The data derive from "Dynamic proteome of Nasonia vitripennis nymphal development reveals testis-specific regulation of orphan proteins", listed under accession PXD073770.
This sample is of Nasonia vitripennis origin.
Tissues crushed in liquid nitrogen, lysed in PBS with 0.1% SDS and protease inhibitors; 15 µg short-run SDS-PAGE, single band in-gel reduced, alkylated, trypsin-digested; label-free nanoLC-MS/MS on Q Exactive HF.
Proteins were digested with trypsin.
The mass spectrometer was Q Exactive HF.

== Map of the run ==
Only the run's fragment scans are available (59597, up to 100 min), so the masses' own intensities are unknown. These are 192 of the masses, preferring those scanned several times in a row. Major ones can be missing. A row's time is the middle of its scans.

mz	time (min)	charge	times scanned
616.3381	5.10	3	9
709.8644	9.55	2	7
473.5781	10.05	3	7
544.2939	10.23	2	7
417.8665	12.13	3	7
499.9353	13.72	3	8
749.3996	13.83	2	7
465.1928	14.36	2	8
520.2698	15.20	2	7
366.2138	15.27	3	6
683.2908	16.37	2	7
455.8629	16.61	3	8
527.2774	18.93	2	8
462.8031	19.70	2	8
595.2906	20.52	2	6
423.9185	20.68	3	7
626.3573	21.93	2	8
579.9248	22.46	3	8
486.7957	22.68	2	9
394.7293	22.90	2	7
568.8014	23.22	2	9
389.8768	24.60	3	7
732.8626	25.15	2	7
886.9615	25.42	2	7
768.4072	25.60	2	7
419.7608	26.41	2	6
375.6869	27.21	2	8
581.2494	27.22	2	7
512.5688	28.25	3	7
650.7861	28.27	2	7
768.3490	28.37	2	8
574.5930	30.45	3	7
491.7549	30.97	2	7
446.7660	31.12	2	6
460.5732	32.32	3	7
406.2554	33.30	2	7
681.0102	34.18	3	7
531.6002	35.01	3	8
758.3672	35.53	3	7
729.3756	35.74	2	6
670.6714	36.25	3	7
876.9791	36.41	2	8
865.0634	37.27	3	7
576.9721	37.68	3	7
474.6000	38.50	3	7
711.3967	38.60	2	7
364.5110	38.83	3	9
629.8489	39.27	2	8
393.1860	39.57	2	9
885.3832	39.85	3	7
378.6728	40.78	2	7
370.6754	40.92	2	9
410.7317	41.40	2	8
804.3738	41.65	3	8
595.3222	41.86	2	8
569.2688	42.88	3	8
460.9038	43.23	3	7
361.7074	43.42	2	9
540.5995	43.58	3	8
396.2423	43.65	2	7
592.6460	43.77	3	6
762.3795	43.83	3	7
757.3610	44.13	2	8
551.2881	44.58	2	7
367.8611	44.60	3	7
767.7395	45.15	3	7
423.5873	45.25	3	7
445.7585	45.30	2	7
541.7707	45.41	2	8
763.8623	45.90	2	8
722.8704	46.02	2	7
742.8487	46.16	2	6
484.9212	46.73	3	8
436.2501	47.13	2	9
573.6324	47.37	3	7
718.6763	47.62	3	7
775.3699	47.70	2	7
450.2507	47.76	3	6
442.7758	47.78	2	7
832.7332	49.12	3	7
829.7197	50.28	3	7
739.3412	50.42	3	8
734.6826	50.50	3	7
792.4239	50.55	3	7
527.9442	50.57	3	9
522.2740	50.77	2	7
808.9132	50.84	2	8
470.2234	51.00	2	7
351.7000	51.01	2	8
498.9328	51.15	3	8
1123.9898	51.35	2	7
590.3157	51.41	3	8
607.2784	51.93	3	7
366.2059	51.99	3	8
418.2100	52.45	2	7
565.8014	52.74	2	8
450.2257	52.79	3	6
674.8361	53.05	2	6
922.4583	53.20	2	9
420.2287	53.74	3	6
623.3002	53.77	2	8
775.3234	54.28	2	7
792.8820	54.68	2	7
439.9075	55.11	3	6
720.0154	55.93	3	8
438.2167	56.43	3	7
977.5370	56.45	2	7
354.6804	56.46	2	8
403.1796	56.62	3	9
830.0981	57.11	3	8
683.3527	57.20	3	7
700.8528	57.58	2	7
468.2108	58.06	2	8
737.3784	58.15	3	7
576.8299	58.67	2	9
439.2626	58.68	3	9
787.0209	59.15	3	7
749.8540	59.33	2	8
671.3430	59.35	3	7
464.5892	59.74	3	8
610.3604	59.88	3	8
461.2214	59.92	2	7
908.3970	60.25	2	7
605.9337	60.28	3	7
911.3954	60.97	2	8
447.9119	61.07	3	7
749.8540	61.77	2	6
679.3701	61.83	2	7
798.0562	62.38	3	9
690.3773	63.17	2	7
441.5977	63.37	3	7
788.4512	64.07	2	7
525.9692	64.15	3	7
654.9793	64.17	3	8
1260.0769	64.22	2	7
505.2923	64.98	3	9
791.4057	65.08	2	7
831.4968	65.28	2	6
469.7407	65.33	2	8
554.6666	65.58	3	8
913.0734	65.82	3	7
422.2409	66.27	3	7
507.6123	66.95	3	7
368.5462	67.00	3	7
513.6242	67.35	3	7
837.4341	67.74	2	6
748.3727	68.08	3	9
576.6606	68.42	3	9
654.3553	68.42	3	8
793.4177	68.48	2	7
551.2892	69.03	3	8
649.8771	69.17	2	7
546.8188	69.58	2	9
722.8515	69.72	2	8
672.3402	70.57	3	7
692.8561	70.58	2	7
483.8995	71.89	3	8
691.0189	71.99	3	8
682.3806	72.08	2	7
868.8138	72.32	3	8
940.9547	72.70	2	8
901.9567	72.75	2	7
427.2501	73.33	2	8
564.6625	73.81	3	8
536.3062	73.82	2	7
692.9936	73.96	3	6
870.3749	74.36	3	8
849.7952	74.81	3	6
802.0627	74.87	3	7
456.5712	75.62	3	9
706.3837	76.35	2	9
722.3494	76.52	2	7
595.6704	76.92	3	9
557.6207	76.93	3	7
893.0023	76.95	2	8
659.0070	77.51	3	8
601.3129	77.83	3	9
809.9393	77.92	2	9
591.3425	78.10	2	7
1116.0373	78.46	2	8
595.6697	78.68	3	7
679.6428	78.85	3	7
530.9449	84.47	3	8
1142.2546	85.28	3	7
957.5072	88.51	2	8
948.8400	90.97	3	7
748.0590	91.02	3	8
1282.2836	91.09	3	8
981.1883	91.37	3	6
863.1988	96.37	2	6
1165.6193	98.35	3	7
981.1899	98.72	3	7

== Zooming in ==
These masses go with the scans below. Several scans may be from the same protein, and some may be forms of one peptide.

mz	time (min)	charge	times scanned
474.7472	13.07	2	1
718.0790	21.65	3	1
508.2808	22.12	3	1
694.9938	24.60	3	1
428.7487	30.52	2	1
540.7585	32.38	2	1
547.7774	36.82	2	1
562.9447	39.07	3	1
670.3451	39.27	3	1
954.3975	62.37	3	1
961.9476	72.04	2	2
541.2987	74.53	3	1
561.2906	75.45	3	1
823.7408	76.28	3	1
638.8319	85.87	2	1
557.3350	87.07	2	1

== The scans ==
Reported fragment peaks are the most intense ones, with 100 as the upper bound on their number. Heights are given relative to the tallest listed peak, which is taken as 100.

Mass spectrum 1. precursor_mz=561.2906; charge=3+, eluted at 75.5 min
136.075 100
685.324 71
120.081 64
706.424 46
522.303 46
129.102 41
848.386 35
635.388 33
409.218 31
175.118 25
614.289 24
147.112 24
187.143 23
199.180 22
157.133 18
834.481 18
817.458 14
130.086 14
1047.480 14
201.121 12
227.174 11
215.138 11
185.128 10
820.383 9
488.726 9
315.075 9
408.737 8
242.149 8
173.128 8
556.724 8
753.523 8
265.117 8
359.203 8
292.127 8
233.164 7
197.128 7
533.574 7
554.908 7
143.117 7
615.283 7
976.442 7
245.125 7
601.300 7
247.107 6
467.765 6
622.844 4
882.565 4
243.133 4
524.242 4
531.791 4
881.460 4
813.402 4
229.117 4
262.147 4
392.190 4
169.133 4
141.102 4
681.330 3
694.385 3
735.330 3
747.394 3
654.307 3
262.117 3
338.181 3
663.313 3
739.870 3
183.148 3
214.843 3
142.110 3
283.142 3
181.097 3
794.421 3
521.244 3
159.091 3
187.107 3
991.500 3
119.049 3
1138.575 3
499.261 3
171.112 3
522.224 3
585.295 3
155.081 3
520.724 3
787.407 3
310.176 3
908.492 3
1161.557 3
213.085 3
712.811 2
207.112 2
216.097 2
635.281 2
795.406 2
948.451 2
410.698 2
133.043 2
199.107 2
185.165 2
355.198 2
Fragment matches: y1 +R (175.118), y2 +S (262.147), y3 +F (409.218), y4 +L (522.303), y5 +L (635.388), y6 +A (706.424), y7 +Q (834.481), b4 (499.261), b5 +D (614.289), b6 +A (685.324), b7 +Y (848.386), b8 +Q (976.442), b8(2+) (488.726), b9 +A (1047.480), b9(2+) (524.242), y2-NH3 (245.125), y3-NH3 (392.190), y7-NH3 (817.458), y7-H2O(2+) (408.737), a8 (948.451), internal-AL-CO (157.133), internal-AL (185.128), internal-LL-CO (199.180), internal-LD-CO (201.121), internal-LL (227.174), internal-LD (229.117), internal-YQ (292.127), Imm-F (120.081), Imm-Y (136.075)
Possible peptides:
- NRLDDAYQALLFSR | fairly high

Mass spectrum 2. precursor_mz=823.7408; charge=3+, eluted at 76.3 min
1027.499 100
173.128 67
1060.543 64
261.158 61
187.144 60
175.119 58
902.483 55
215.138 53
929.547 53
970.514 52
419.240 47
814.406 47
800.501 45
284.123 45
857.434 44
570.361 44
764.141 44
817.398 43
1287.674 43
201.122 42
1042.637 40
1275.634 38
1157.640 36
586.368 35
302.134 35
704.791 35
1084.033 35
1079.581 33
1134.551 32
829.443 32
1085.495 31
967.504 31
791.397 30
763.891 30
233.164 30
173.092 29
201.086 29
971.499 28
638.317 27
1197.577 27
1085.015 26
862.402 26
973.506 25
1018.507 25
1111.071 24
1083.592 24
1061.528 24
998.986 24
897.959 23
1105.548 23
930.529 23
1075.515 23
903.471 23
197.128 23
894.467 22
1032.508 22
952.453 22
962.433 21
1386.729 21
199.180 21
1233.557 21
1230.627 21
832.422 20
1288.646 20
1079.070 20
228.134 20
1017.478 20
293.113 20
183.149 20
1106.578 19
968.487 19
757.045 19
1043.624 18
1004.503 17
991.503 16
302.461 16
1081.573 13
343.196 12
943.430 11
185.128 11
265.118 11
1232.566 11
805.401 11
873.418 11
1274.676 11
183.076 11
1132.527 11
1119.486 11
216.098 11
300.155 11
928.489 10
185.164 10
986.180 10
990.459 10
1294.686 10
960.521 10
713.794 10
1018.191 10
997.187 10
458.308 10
Fragment matches: y1 +R (175.119), y4 +ALV (458.308), y5 +Q (586.368), y7 +TI (800.501), y8 +E (929.547), y9 +L (1042.637), y10 +D (1157.640), y11 +H (1294.686), y14(2+) +EYA (829.443), y15(2+) +H (897.959), y17(2+) +SD (998.986), y18(2+) +G (1027.499), y19(2+) +L (1084.033), y20(2+) +T (1134.551), b2 +EA (201.086), b3 +T (302.134), b13(2+) (713.794), y17-NH3(2+) (990.459), y18-H2O(2+) (1018.507), y19-NH3(2+) (1075.515), b2-H2O (183.076), b3-H2O (284.123), b13-H2O(2+) (704.791), a2 (173.092), p-H2O(3+) (817.398), internal-TIQ (343.196)
Possible peptides:
- EATLGSDHEYAHDLETIQALVR as its M+1 isotope | high

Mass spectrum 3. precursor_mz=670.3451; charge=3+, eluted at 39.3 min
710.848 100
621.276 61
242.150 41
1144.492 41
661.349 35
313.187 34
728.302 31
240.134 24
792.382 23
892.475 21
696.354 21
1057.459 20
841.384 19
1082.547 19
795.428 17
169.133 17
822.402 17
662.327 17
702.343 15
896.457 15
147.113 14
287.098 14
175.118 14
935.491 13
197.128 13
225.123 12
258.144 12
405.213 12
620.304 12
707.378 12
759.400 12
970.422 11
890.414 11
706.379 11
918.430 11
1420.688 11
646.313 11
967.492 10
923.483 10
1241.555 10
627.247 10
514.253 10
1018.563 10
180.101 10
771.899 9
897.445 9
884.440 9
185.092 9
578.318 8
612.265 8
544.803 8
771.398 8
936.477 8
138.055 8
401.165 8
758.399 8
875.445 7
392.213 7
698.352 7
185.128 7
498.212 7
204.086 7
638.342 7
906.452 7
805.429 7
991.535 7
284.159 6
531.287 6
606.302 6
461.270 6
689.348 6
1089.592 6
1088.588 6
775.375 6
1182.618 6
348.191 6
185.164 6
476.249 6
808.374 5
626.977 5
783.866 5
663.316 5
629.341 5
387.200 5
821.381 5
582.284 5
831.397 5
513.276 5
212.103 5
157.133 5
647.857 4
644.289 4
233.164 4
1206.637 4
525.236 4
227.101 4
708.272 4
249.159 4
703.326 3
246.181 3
Fragment matches: y1 +K (147.113), y4 +QQQ (531.287), y5 +D (646.313), y6 +I (759.400), y7 +H (896.457), y8 +A (967.492), y12(2+) (662.327), y13 +P (1420.688), y13(2+) (710.848), y14(2+) +Y (792.382), y16(2+) +AL (884.440), b2 +LQ (242.150), b3 +A (313.187), y2-NH3 (258.144), y4-H2O (513.276), y14-NH3(2+) (783.866), b2-NH3 (225.123), internal-ALY (348.191), internal-QALY (476.249)
Possible peptides:
- LQALYPGNNAAHIDQQQK | high
Probable second peptide in the scan: VPSSELTEYC(+57.02)R [z=2] - y1 (175.118), b2 (197.128), b3 (284.159), y3 (498.212), y5 (728.302), y6 (841.384), y7 (970.422), y8 (1057.459), y9 (1144.492)

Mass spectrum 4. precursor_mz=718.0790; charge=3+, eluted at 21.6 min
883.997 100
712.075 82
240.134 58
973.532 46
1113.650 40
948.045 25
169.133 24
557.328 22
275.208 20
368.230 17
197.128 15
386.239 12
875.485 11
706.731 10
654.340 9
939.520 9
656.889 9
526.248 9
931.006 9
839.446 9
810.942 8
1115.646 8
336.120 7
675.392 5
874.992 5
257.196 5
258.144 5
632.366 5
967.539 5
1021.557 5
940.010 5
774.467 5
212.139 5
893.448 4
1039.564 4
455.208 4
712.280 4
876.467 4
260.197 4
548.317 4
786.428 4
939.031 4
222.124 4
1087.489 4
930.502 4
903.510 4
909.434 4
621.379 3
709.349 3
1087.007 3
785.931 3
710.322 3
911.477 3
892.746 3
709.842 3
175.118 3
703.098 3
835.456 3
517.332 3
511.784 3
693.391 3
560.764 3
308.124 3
Fragment matches: none
Possible peptides: none found

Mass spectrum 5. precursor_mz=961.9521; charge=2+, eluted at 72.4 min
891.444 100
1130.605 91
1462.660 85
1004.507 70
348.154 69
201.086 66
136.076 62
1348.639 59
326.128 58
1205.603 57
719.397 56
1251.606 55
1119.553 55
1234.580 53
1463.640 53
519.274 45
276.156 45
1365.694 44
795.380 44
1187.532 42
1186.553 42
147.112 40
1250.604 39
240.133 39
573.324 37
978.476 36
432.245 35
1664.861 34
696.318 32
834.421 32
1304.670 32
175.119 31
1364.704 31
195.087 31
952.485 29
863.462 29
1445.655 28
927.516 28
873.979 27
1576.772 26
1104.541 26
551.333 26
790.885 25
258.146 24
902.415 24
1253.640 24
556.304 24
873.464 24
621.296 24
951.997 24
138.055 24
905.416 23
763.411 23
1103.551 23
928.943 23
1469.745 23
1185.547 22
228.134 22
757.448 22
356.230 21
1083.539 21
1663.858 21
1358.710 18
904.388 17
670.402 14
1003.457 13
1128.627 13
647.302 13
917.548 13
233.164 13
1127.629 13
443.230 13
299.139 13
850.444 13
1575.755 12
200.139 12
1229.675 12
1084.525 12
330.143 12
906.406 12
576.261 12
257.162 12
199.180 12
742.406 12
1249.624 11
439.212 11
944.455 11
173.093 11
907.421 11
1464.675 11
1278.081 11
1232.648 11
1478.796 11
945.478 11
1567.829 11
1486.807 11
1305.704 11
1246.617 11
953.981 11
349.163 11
Fragment matches: y1 +K (147.112), y2 +E (276.156), y4 +GV (432.245), y5 +S (519.274), y7 +SL (719.397), y8 +D (834.421), y9 +G (891.444), y10 +L (1004.507), y11 +D (1119.553), y12 +D (1234.580), y13 +N (1348.639), y14 +N (1462.660), y15 +L (1575.755), b2 +EA (201.086), b3 +F (348.154), y2-H2O (258.146), y14-NH3 (1445.655), b3-H2O (330.143), b4-H2O (443.230), a2 (173.093)
Possible peptides:
- EAFLNNDDLGDSLSGVEK | high

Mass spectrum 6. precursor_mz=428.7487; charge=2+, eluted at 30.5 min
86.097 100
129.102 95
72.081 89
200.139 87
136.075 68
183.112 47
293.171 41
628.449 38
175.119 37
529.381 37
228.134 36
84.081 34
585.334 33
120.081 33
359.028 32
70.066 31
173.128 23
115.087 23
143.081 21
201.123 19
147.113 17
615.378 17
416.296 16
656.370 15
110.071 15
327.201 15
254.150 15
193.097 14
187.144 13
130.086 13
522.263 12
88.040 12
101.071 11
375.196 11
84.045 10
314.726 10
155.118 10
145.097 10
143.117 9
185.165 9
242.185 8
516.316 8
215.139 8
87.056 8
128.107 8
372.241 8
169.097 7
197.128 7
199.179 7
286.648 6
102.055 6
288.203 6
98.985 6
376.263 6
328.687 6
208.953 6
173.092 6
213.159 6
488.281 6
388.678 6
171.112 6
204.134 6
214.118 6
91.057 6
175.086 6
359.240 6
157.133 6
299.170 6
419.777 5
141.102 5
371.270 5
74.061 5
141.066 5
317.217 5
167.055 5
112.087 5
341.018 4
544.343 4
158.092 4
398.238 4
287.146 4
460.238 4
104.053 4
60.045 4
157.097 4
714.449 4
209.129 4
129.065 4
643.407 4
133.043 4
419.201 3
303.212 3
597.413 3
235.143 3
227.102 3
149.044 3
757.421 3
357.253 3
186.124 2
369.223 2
Fragment matches: y1 +R (175.119), y3 +LA (359.240), y4 +E (488.281), y5 +P (585.334), y5(2+) (293.171), y6 +A (656.370), y6(2+) (328.687), y7 +T (757.421), b2 +VT (201.123), y1-NH3 (158.092), b2-H2O (183.112), b3-H2O (254.150), a2 (173.128), Imm-P (70.066), Imm-V (72.081), Imm-T (74.061), Imm-E-H2O (84.045), Imm-L/I (86.097), Imm-E (102.055), Imm-R-NH3 (112.087)
Possible peptides:
- VTAPELAR | high

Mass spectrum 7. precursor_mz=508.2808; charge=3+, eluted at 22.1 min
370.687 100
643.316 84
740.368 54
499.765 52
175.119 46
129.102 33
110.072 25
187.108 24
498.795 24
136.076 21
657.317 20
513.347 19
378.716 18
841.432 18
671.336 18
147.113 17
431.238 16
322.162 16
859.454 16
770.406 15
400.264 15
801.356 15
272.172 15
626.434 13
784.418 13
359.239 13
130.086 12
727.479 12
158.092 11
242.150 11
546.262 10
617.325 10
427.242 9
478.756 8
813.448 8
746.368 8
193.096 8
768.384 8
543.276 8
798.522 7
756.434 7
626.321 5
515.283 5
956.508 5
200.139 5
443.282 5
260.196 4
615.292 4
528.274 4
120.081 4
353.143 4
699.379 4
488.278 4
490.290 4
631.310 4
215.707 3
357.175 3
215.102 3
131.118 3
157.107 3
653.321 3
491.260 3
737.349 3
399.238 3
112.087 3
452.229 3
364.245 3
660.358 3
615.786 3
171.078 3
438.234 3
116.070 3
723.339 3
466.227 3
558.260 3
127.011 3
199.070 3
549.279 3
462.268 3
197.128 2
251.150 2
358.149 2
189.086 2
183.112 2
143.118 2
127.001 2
Fragment matches: none
Possible peptides: no peptide assigned

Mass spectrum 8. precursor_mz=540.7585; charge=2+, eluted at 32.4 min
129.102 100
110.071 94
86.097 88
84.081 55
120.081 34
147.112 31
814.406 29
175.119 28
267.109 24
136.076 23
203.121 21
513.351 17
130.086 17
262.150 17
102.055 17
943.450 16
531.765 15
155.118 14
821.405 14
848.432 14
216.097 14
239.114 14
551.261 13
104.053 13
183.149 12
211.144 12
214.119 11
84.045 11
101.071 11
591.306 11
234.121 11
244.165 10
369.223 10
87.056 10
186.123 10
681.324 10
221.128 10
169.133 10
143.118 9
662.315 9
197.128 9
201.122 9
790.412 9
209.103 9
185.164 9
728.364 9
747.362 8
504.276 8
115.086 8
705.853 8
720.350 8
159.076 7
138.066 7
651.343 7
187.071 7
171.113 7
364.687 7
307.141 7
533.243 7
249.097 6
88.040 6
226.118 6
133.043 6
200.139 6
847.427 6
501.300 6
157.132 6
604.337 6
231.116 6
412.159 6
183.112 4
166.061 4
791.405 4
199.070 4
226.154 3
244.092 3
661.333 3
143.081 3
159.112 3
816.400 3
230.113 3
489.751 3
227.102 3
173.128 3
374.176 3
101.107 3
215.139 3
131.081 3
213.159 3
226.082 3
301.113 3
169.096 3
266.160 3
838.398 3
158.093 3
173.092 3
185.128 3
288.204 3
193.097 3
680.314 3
Fragment matches: y1 +R (175.119), y2 +S (262.150), y4 +LE (504.276), y5 +F (651.343), y6 +Y (814.406), y7 +E (943.450), b2 +HE (267.109), y1-NH3 (158.093), b2-H2O (249.097), b3-H2O (412.159), a2 (239.114), Imm-E-H2O (84.045), Imm-L/I (86.097), Imm-E (102.055), Imm-H (110.071), Imm-F (120.081), Imm-Y (136.076)
Possible peptides:
- HEYFLESR | high

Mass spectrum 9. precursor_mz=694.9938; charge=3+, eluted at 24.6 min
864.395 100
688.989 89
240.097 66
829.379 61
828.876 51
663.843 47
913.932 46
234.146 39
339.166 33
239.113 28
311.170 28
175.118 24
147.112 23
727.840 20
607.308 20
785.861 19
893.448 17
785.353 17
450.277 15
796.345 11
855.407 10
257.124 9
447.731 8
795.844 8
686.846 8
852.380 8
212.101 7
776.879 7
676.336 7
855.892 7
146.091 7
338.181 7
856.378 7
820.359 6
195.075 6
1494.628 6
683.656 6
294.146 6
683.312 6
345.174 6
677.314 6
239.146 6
Fragment matches: y1 +K (147.112), y2 +S (234.146), y12(2+) (727.840), y13(2+) +D (785.353), y14(2+) +S (828.876), y15(2+) +A (864.395), y16(2+) +V (913.932), b2 +QQ (257.124), b13 (1494.628), y3-NH3 (345.174), y14-NH3(2+) (820.359), y15-H2O(2+) (855.407), y15-NH3(2+) (855.892), b2-H2O (239.113), b2-NH3 (240.097), b3-H2O (338.181), b3-NH3 (339.166), b14-H2O(2+) (795.844), b14-NH3(2+) (796.345), b15-H2O(2+) (852.380), p-H2O(3+) (688.989), y13(2+) 13C (785.861), y14(2+) 13C (829.379)
Possible peptides:
- QQVASDENYRDSTNLQSK | fairly high

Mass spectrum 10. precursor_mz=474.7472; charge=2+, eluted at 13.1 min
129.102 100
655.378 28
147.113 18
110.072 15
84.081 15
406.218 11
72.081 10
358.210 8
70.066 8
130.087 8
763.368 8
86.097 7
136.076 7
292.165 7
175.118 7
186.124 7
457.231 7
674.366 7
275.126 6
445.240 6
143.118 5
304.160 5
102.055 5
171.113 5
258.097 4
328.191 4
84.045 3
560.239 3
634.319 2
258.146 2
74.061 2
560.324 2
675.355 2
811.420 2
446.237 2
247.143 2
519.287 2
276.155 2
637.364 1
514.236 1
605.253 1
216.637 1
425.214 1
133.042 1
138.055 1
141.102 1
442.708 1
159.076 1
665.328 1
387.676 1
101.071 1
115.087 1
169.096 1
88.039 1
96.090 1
Fragment matches: y1 +K (147.113), y3 +C(+57.02)V (406.218), y4 +I (519.287), y5 +D (634.319), y6 +E (763.368), y7(2+) +K (446.237), b2 +GK (186.124), y1-H2O (129.102), y1-NH3 (130.087), b2-NH3 (169.096), Imm-V (72.081), Imm-E-H2O (84.045), Imm-K-NH3 (84.081), Imm-L/I (86.097), Imm-D (88.039), Imm-E (102.055), Imm-C(cam) (133.042)
Possible peptides:
- GKEDIC(+57.02)VK | fairly high

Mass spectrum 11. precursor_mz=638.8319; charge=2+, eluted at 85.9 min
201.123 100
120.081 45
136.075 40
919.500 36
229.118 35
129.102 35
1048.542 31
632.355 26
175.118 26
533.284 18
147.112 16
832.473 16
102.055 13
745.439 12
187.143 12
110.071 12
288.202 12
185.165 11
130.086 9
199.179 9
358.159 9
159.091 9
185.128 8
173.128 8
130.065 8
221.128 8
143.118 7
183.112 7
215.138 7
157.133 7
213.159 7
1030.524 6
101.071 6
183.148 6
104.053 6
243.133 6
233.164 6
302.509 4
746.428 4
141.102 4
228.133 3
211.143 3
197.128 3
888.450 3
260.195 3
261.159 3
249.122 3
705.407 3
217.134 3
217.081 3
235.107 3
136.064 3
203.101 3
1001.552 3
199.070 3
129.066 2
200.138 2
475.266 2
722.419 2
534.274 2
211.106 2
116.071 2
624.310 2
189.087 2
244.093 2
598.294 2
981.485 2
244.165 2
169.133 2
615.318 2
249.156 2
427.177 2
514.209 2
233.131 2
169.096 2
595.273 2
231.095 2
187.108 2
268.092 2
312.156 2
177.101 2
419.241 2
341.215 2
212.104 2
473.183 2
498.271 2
Fragment matches: y1 +R (175.118), y2 +L (288.202), y3 +M (419.241), y4 +N (533.284), y5 +V (632.355), y6 +L (745.439), y7 +S (832.473), y8 +S (919.500), y9 +E (1048.542), b2 +DI (229.118), b3 +E (358.159), y9-H2O (1030.524), b2-H2O (211.106), b4-H2O (427.177), b5-H2O (514.209), a2 (201.123), internal-LV-CO (185.165), internal-ES-CO (189.087), internal-ES-H2O (199.070), internal-LV (213.159), internal-IE-CO (215.138), internal-ES (217.081), internal-IE (243.133), Imm-E (102.055), Imm-M (104.053)
Possible peptides:
- DIESSLVNMLR | high

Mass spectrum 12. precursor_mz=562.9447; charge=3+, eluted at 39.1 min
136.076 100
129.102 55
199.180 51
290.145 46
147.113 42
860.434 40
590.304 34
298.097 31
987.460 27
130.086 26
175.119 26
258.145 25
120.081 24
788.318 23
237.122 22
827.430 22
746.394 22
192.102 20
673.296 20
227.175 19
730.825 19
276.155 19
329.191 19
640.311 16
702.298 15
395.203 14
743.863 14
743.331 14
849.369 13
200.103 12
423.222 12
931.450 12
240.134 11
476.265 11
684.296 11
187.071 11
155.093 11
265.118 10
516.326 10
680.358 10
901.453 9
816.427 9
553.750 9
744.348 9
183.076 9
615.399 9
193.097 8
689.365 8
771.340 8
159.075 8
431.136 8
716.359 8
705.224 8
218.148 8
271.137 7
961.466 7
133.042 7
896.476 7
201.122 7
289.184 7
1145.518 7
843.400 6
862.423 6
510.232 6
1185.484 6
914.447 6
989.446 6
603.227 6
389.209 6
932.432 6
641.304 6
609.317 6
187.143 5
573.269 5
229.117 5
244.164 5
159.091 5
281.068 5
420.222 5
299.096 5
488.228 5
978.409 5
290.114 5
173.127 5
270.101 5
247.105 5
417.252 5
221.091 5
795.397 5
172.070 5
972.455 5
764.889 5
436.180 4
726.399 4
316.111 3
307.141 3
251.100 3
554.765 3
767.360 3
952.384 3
Fragment matches: y1 +K (147.113), y2 +E (276.155), y4 +PD (488.228), y7 +TAR (816.427), y8 +D (931.450), y10(2+) +DV (573.269), y13(2+) +DAE (730.825), b2 +LL (227.175), b9 (972.455), y1-H2O (129.102), y1-NH3 (130.086), y2-H2O (258.145), b12-NH3(2+) (640.311), a2 (199.180)
Possible peptides:
- LLDAEDVDTARPDEK | high
Probable second peptide in the scan: YTNGVNFPGR [z=2] - y1 (175.119), b2 (265.118), y3 (329.191), b4 (436.180), y5 (590.304), y7 (746.394), y8 (860.434)

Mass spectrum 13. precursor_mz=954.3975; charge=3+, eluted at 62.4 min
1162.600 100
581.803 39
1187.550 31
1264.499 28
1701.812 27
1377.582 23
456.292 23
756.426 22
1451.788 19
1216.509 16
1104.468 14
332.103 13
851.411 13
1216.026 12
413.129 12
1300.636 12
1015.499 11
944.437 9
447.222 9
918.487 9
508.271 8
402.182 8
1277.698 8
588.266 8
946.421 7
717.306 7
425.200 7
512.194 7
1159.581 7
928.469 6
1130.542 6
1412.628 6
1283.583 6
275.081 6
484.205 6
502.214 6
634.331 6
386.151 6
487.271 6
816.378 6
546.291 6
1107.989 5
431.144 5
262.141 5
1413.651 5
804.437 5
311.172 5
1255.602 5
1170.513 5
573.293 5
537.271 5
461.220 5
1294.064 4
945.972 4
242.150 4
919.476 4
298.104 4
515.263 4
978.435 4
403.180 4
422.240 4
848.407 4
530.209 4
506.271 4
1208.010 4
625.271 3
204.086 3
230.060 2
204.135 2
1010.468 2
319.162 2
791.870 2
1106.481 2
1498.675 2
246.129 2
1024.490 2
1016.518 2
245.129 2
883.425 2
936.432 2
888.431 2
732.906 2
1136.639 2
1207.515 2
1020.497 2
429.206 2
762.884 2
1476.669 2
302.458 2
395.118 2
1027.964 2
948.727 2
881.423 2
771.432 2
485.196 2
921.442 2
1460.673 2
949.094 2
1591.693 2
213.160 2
Fragment matches: y3 +QFK (422.240), y4 +D (537.271), y7 +C(+57.02)AI (881.423), y8 +E (1010.468), y9 +C(+57.02) (1170.513), y10 +L (1283.583), y16(2+) (978.435), y17(2+) +V (1027.964), y18(2+) +C(+57.02) (1107.989), y20(2+) +SE (1216.026), y22(2+) +GV (1294.064), b2 +C(+57.02)N (275.081), b3 +G (332.103), y20-NH3(2+) (1207.515), p-NH3(3+) (948.727), y20-NH3(2+) 13C (1208.010)
Possible peptides:
- C(+57.02)NGVSEC(+57.02)VNGEDEKLC(+57.02)EC(+57.02)AIDQFK | fairly high
Probable second peptide in the scan: EGEDVLC(+57.02)C(+57.02)GAVEYYDK [z=2] - y2 (262.141), b4 (431.144), b5 (530.209), y4 (588.266), y6 (816.378), y8 (944.437), y9 (1104.468), y10 (1264.499), y11 (1377.582), y13 (1591.693)

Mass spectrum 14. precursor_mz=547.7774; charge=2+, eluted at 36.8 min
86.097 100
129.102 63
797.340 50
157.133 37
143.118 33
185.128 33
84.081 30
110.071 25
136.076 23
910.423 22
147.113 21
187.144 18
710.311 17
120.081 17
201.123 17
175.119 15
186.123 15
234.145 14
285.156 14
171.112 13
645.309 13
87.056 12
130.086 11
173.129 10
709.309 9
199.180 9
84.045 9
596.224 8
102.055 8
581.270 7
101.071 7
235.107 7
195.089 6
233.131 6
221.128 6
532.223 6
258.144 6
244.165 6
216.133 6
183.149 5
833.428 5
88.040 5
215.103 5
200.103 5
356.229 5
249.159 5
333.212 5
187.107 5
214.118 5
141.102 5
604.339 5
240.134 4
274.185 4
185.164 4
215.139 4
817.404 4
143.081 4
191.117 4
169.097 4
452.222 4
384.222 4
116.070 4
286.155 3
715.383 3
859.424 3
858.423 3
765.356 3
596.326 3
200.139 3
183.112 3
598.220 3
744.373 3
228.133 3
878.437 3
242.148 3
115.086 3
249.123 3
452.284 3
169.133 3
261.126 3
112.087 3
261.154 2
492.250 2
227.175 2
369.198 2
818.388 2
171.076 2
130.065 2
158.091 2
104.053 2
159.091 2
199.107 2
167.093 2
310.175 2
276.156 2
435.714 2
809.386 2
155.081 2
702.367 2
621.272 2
Fragment matches: y1 +R (175.119), y3 +NY (452.222), y4 +E (581.270), y5 +E (710.311), y6 +S (797.340), y7 +I (910.423), b2 +AL (185.128), y1-NH3 (158.091), a2 (157.133), Imm-E-H2O (84.045), Imm-L/I (86.097), Imm-N (87.056), Imm-E (102.055), Imm-R-NH3 (112.087), Imm-Y (136.076)
Possible peptides:
- ALISEENYR | high

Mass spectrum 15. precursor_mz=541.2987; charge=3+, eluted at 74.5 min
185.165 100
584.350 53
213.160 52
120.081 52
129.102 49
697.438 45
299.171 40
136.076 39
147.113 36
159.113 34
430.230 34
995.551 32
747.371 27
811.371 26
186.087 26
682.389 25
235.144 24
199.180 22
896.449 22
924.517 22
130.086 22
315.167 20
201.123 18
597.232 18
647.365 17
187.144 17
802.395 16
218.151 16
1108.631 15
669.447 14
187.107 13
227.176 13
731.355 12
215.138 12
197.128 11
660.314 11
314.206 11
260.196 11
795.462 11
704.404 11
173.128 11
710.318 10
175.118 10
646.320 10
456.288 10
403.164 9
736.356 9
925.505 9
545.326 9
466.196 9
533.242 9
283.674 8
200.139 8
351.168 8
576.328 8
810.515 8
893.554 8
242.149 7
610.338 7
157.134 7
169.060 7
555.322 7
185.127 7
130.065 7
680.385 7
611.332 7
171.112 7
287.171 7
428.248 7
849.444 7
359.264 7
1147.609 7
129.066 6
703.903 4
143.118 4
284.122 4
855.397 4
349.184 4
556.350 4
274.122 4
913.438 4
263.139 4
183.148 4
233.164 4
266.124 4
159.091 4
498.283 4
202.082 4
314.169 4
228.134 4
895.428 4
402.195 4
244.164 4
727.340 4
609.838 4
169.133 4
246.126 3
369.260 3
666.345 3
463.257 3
Fragment matches: none
Possible peptides: not identified
Several fragments fit a peptide of similar m/z: IVIGQLAEIHADVLK [z=3] - y1 (147.113), b2 (213.160), y2 (260.196), y3 (359.264), y5 (545.326), y6 (682.389), y8 (924.517), y9 (995.551), y10 (1108.631)

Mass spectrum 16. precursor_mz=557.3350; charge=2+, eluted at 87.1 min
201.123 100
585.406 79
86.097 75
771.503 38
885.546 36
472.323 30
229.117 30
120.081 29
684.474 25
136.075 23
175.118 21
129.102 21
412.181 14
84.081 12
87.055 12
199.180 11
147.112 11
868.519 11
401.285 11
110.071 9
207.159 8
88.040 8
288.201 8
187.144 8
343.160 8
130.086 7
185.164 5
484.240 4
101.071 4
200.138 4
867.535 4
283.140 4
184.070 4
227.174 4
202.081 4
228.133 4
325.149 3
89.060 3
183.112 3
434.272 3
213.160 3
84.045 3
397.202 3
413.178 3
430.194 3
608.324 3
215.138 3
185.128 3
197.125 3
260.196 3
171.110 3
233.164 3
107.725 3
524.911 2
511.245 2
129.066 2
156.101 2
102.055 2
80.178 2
Fragment matches: y1 +R (175.118), y2 +I (288.201), y3 +L (401.285), y4 +A (472.323), y5 +L (585.406), y6 +V (684.474), y7 +S (771.503), y8 +N (885.546), b2 +DL (229.117), b3 +N (343.160), b4 +S (430.194), y8-H2O (867.535), y8-NH3 (868.519), y8-H2O(2+) (434.272), b3-H2O (325.149), b4-H2O (412.181), b5-H2O (511.245), a1 (88.040), a2 (201.123), internal-NS-H2O (184.070), internal-LA (185.128), internal-VL-CO (185.164), internal-LI-CO (199.180), internal-LN-CO (200.138), internal-NS (202.081), internal-VL (213.160), internal-LI (227.174), internal-LN (228.133), Imm-L/I (86.097), Imm-N (87.055)
Possible peptides:
- DLNSVLALIR | high

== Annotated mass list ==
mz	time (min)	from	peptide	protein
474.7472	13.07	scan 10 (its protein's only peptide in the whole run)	GKEDIC(+57.02)VK	Protein-serine/threonine kinase (A0A7M7GDV0) (rests on one peptide)
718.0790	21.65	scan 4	unassigned	-
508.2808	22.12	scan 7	unassigned	-
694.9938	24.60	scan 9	QQVASDENYRDSTNLQSK	Karst (A0A7M7Q6I3)
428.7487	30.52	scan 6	VTAPELAR	Karst (A0A7M7Q6I3)
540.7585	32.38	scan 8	HEYFLESR	Karst (A0A7M7Q6I3)
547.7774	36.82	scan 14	ALISEENYR	Karst (A0A7M7Q6I3)
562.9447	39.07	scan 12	LLDAEDVDTARPDEK	Karst (A0A7M7Q6I3)
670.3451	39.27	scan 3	LQALYPGNNAAHIDQQQK	Karst (A0A7M7Q6I3)
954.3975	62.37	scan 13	C(+57.02)NGVSEC(+57.02)VNGEDEKLC(+57.02)EC(+57.02)AIDQFK	Peptidase S1 domain-containing protein (A0A7M7LV54)
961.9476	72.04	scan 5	EAFLNNDDLGDSLSGVEK	Karst (A0A7M7Q6I3)
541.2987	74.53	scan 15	unassigned	-
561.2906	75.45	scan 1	NRLDDAYQALLFSR	Karst (A0A7M7Q6I3)
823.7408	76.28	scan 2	EATLGSDHEYAHDLETIQALVR as its M+1 isotope	Karst (A0A7M7Q6I3)
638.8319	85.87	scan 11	DIESSLVNMLR	Peptidase S1 domain-containing protein (A0A7M7LV54)
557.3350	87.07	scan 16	DLNSVLALIR	Karst (A0A7M7Q6I3)

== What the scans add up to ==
- Scans 1, 2, 3, 5, 6, 8, 9, 12, 14 and 16: 10 peptides of Karst (A0A7M7Q6I3). These scans cover residues 290-304, 1544-1552, 1906-1913, 2057-2066, 2092-2109, 2790-2807, 2896-2913, 2975-2988, 3425-3446 and 3535-3542 of its 4307 residues.
- Scans 11 and 13: 2 peptides of Peptidase S1 domain-containing protein (100123288, A0A7M7LV54). These scans cover residues 343-353 and 1906-1929 of its 2319 residues.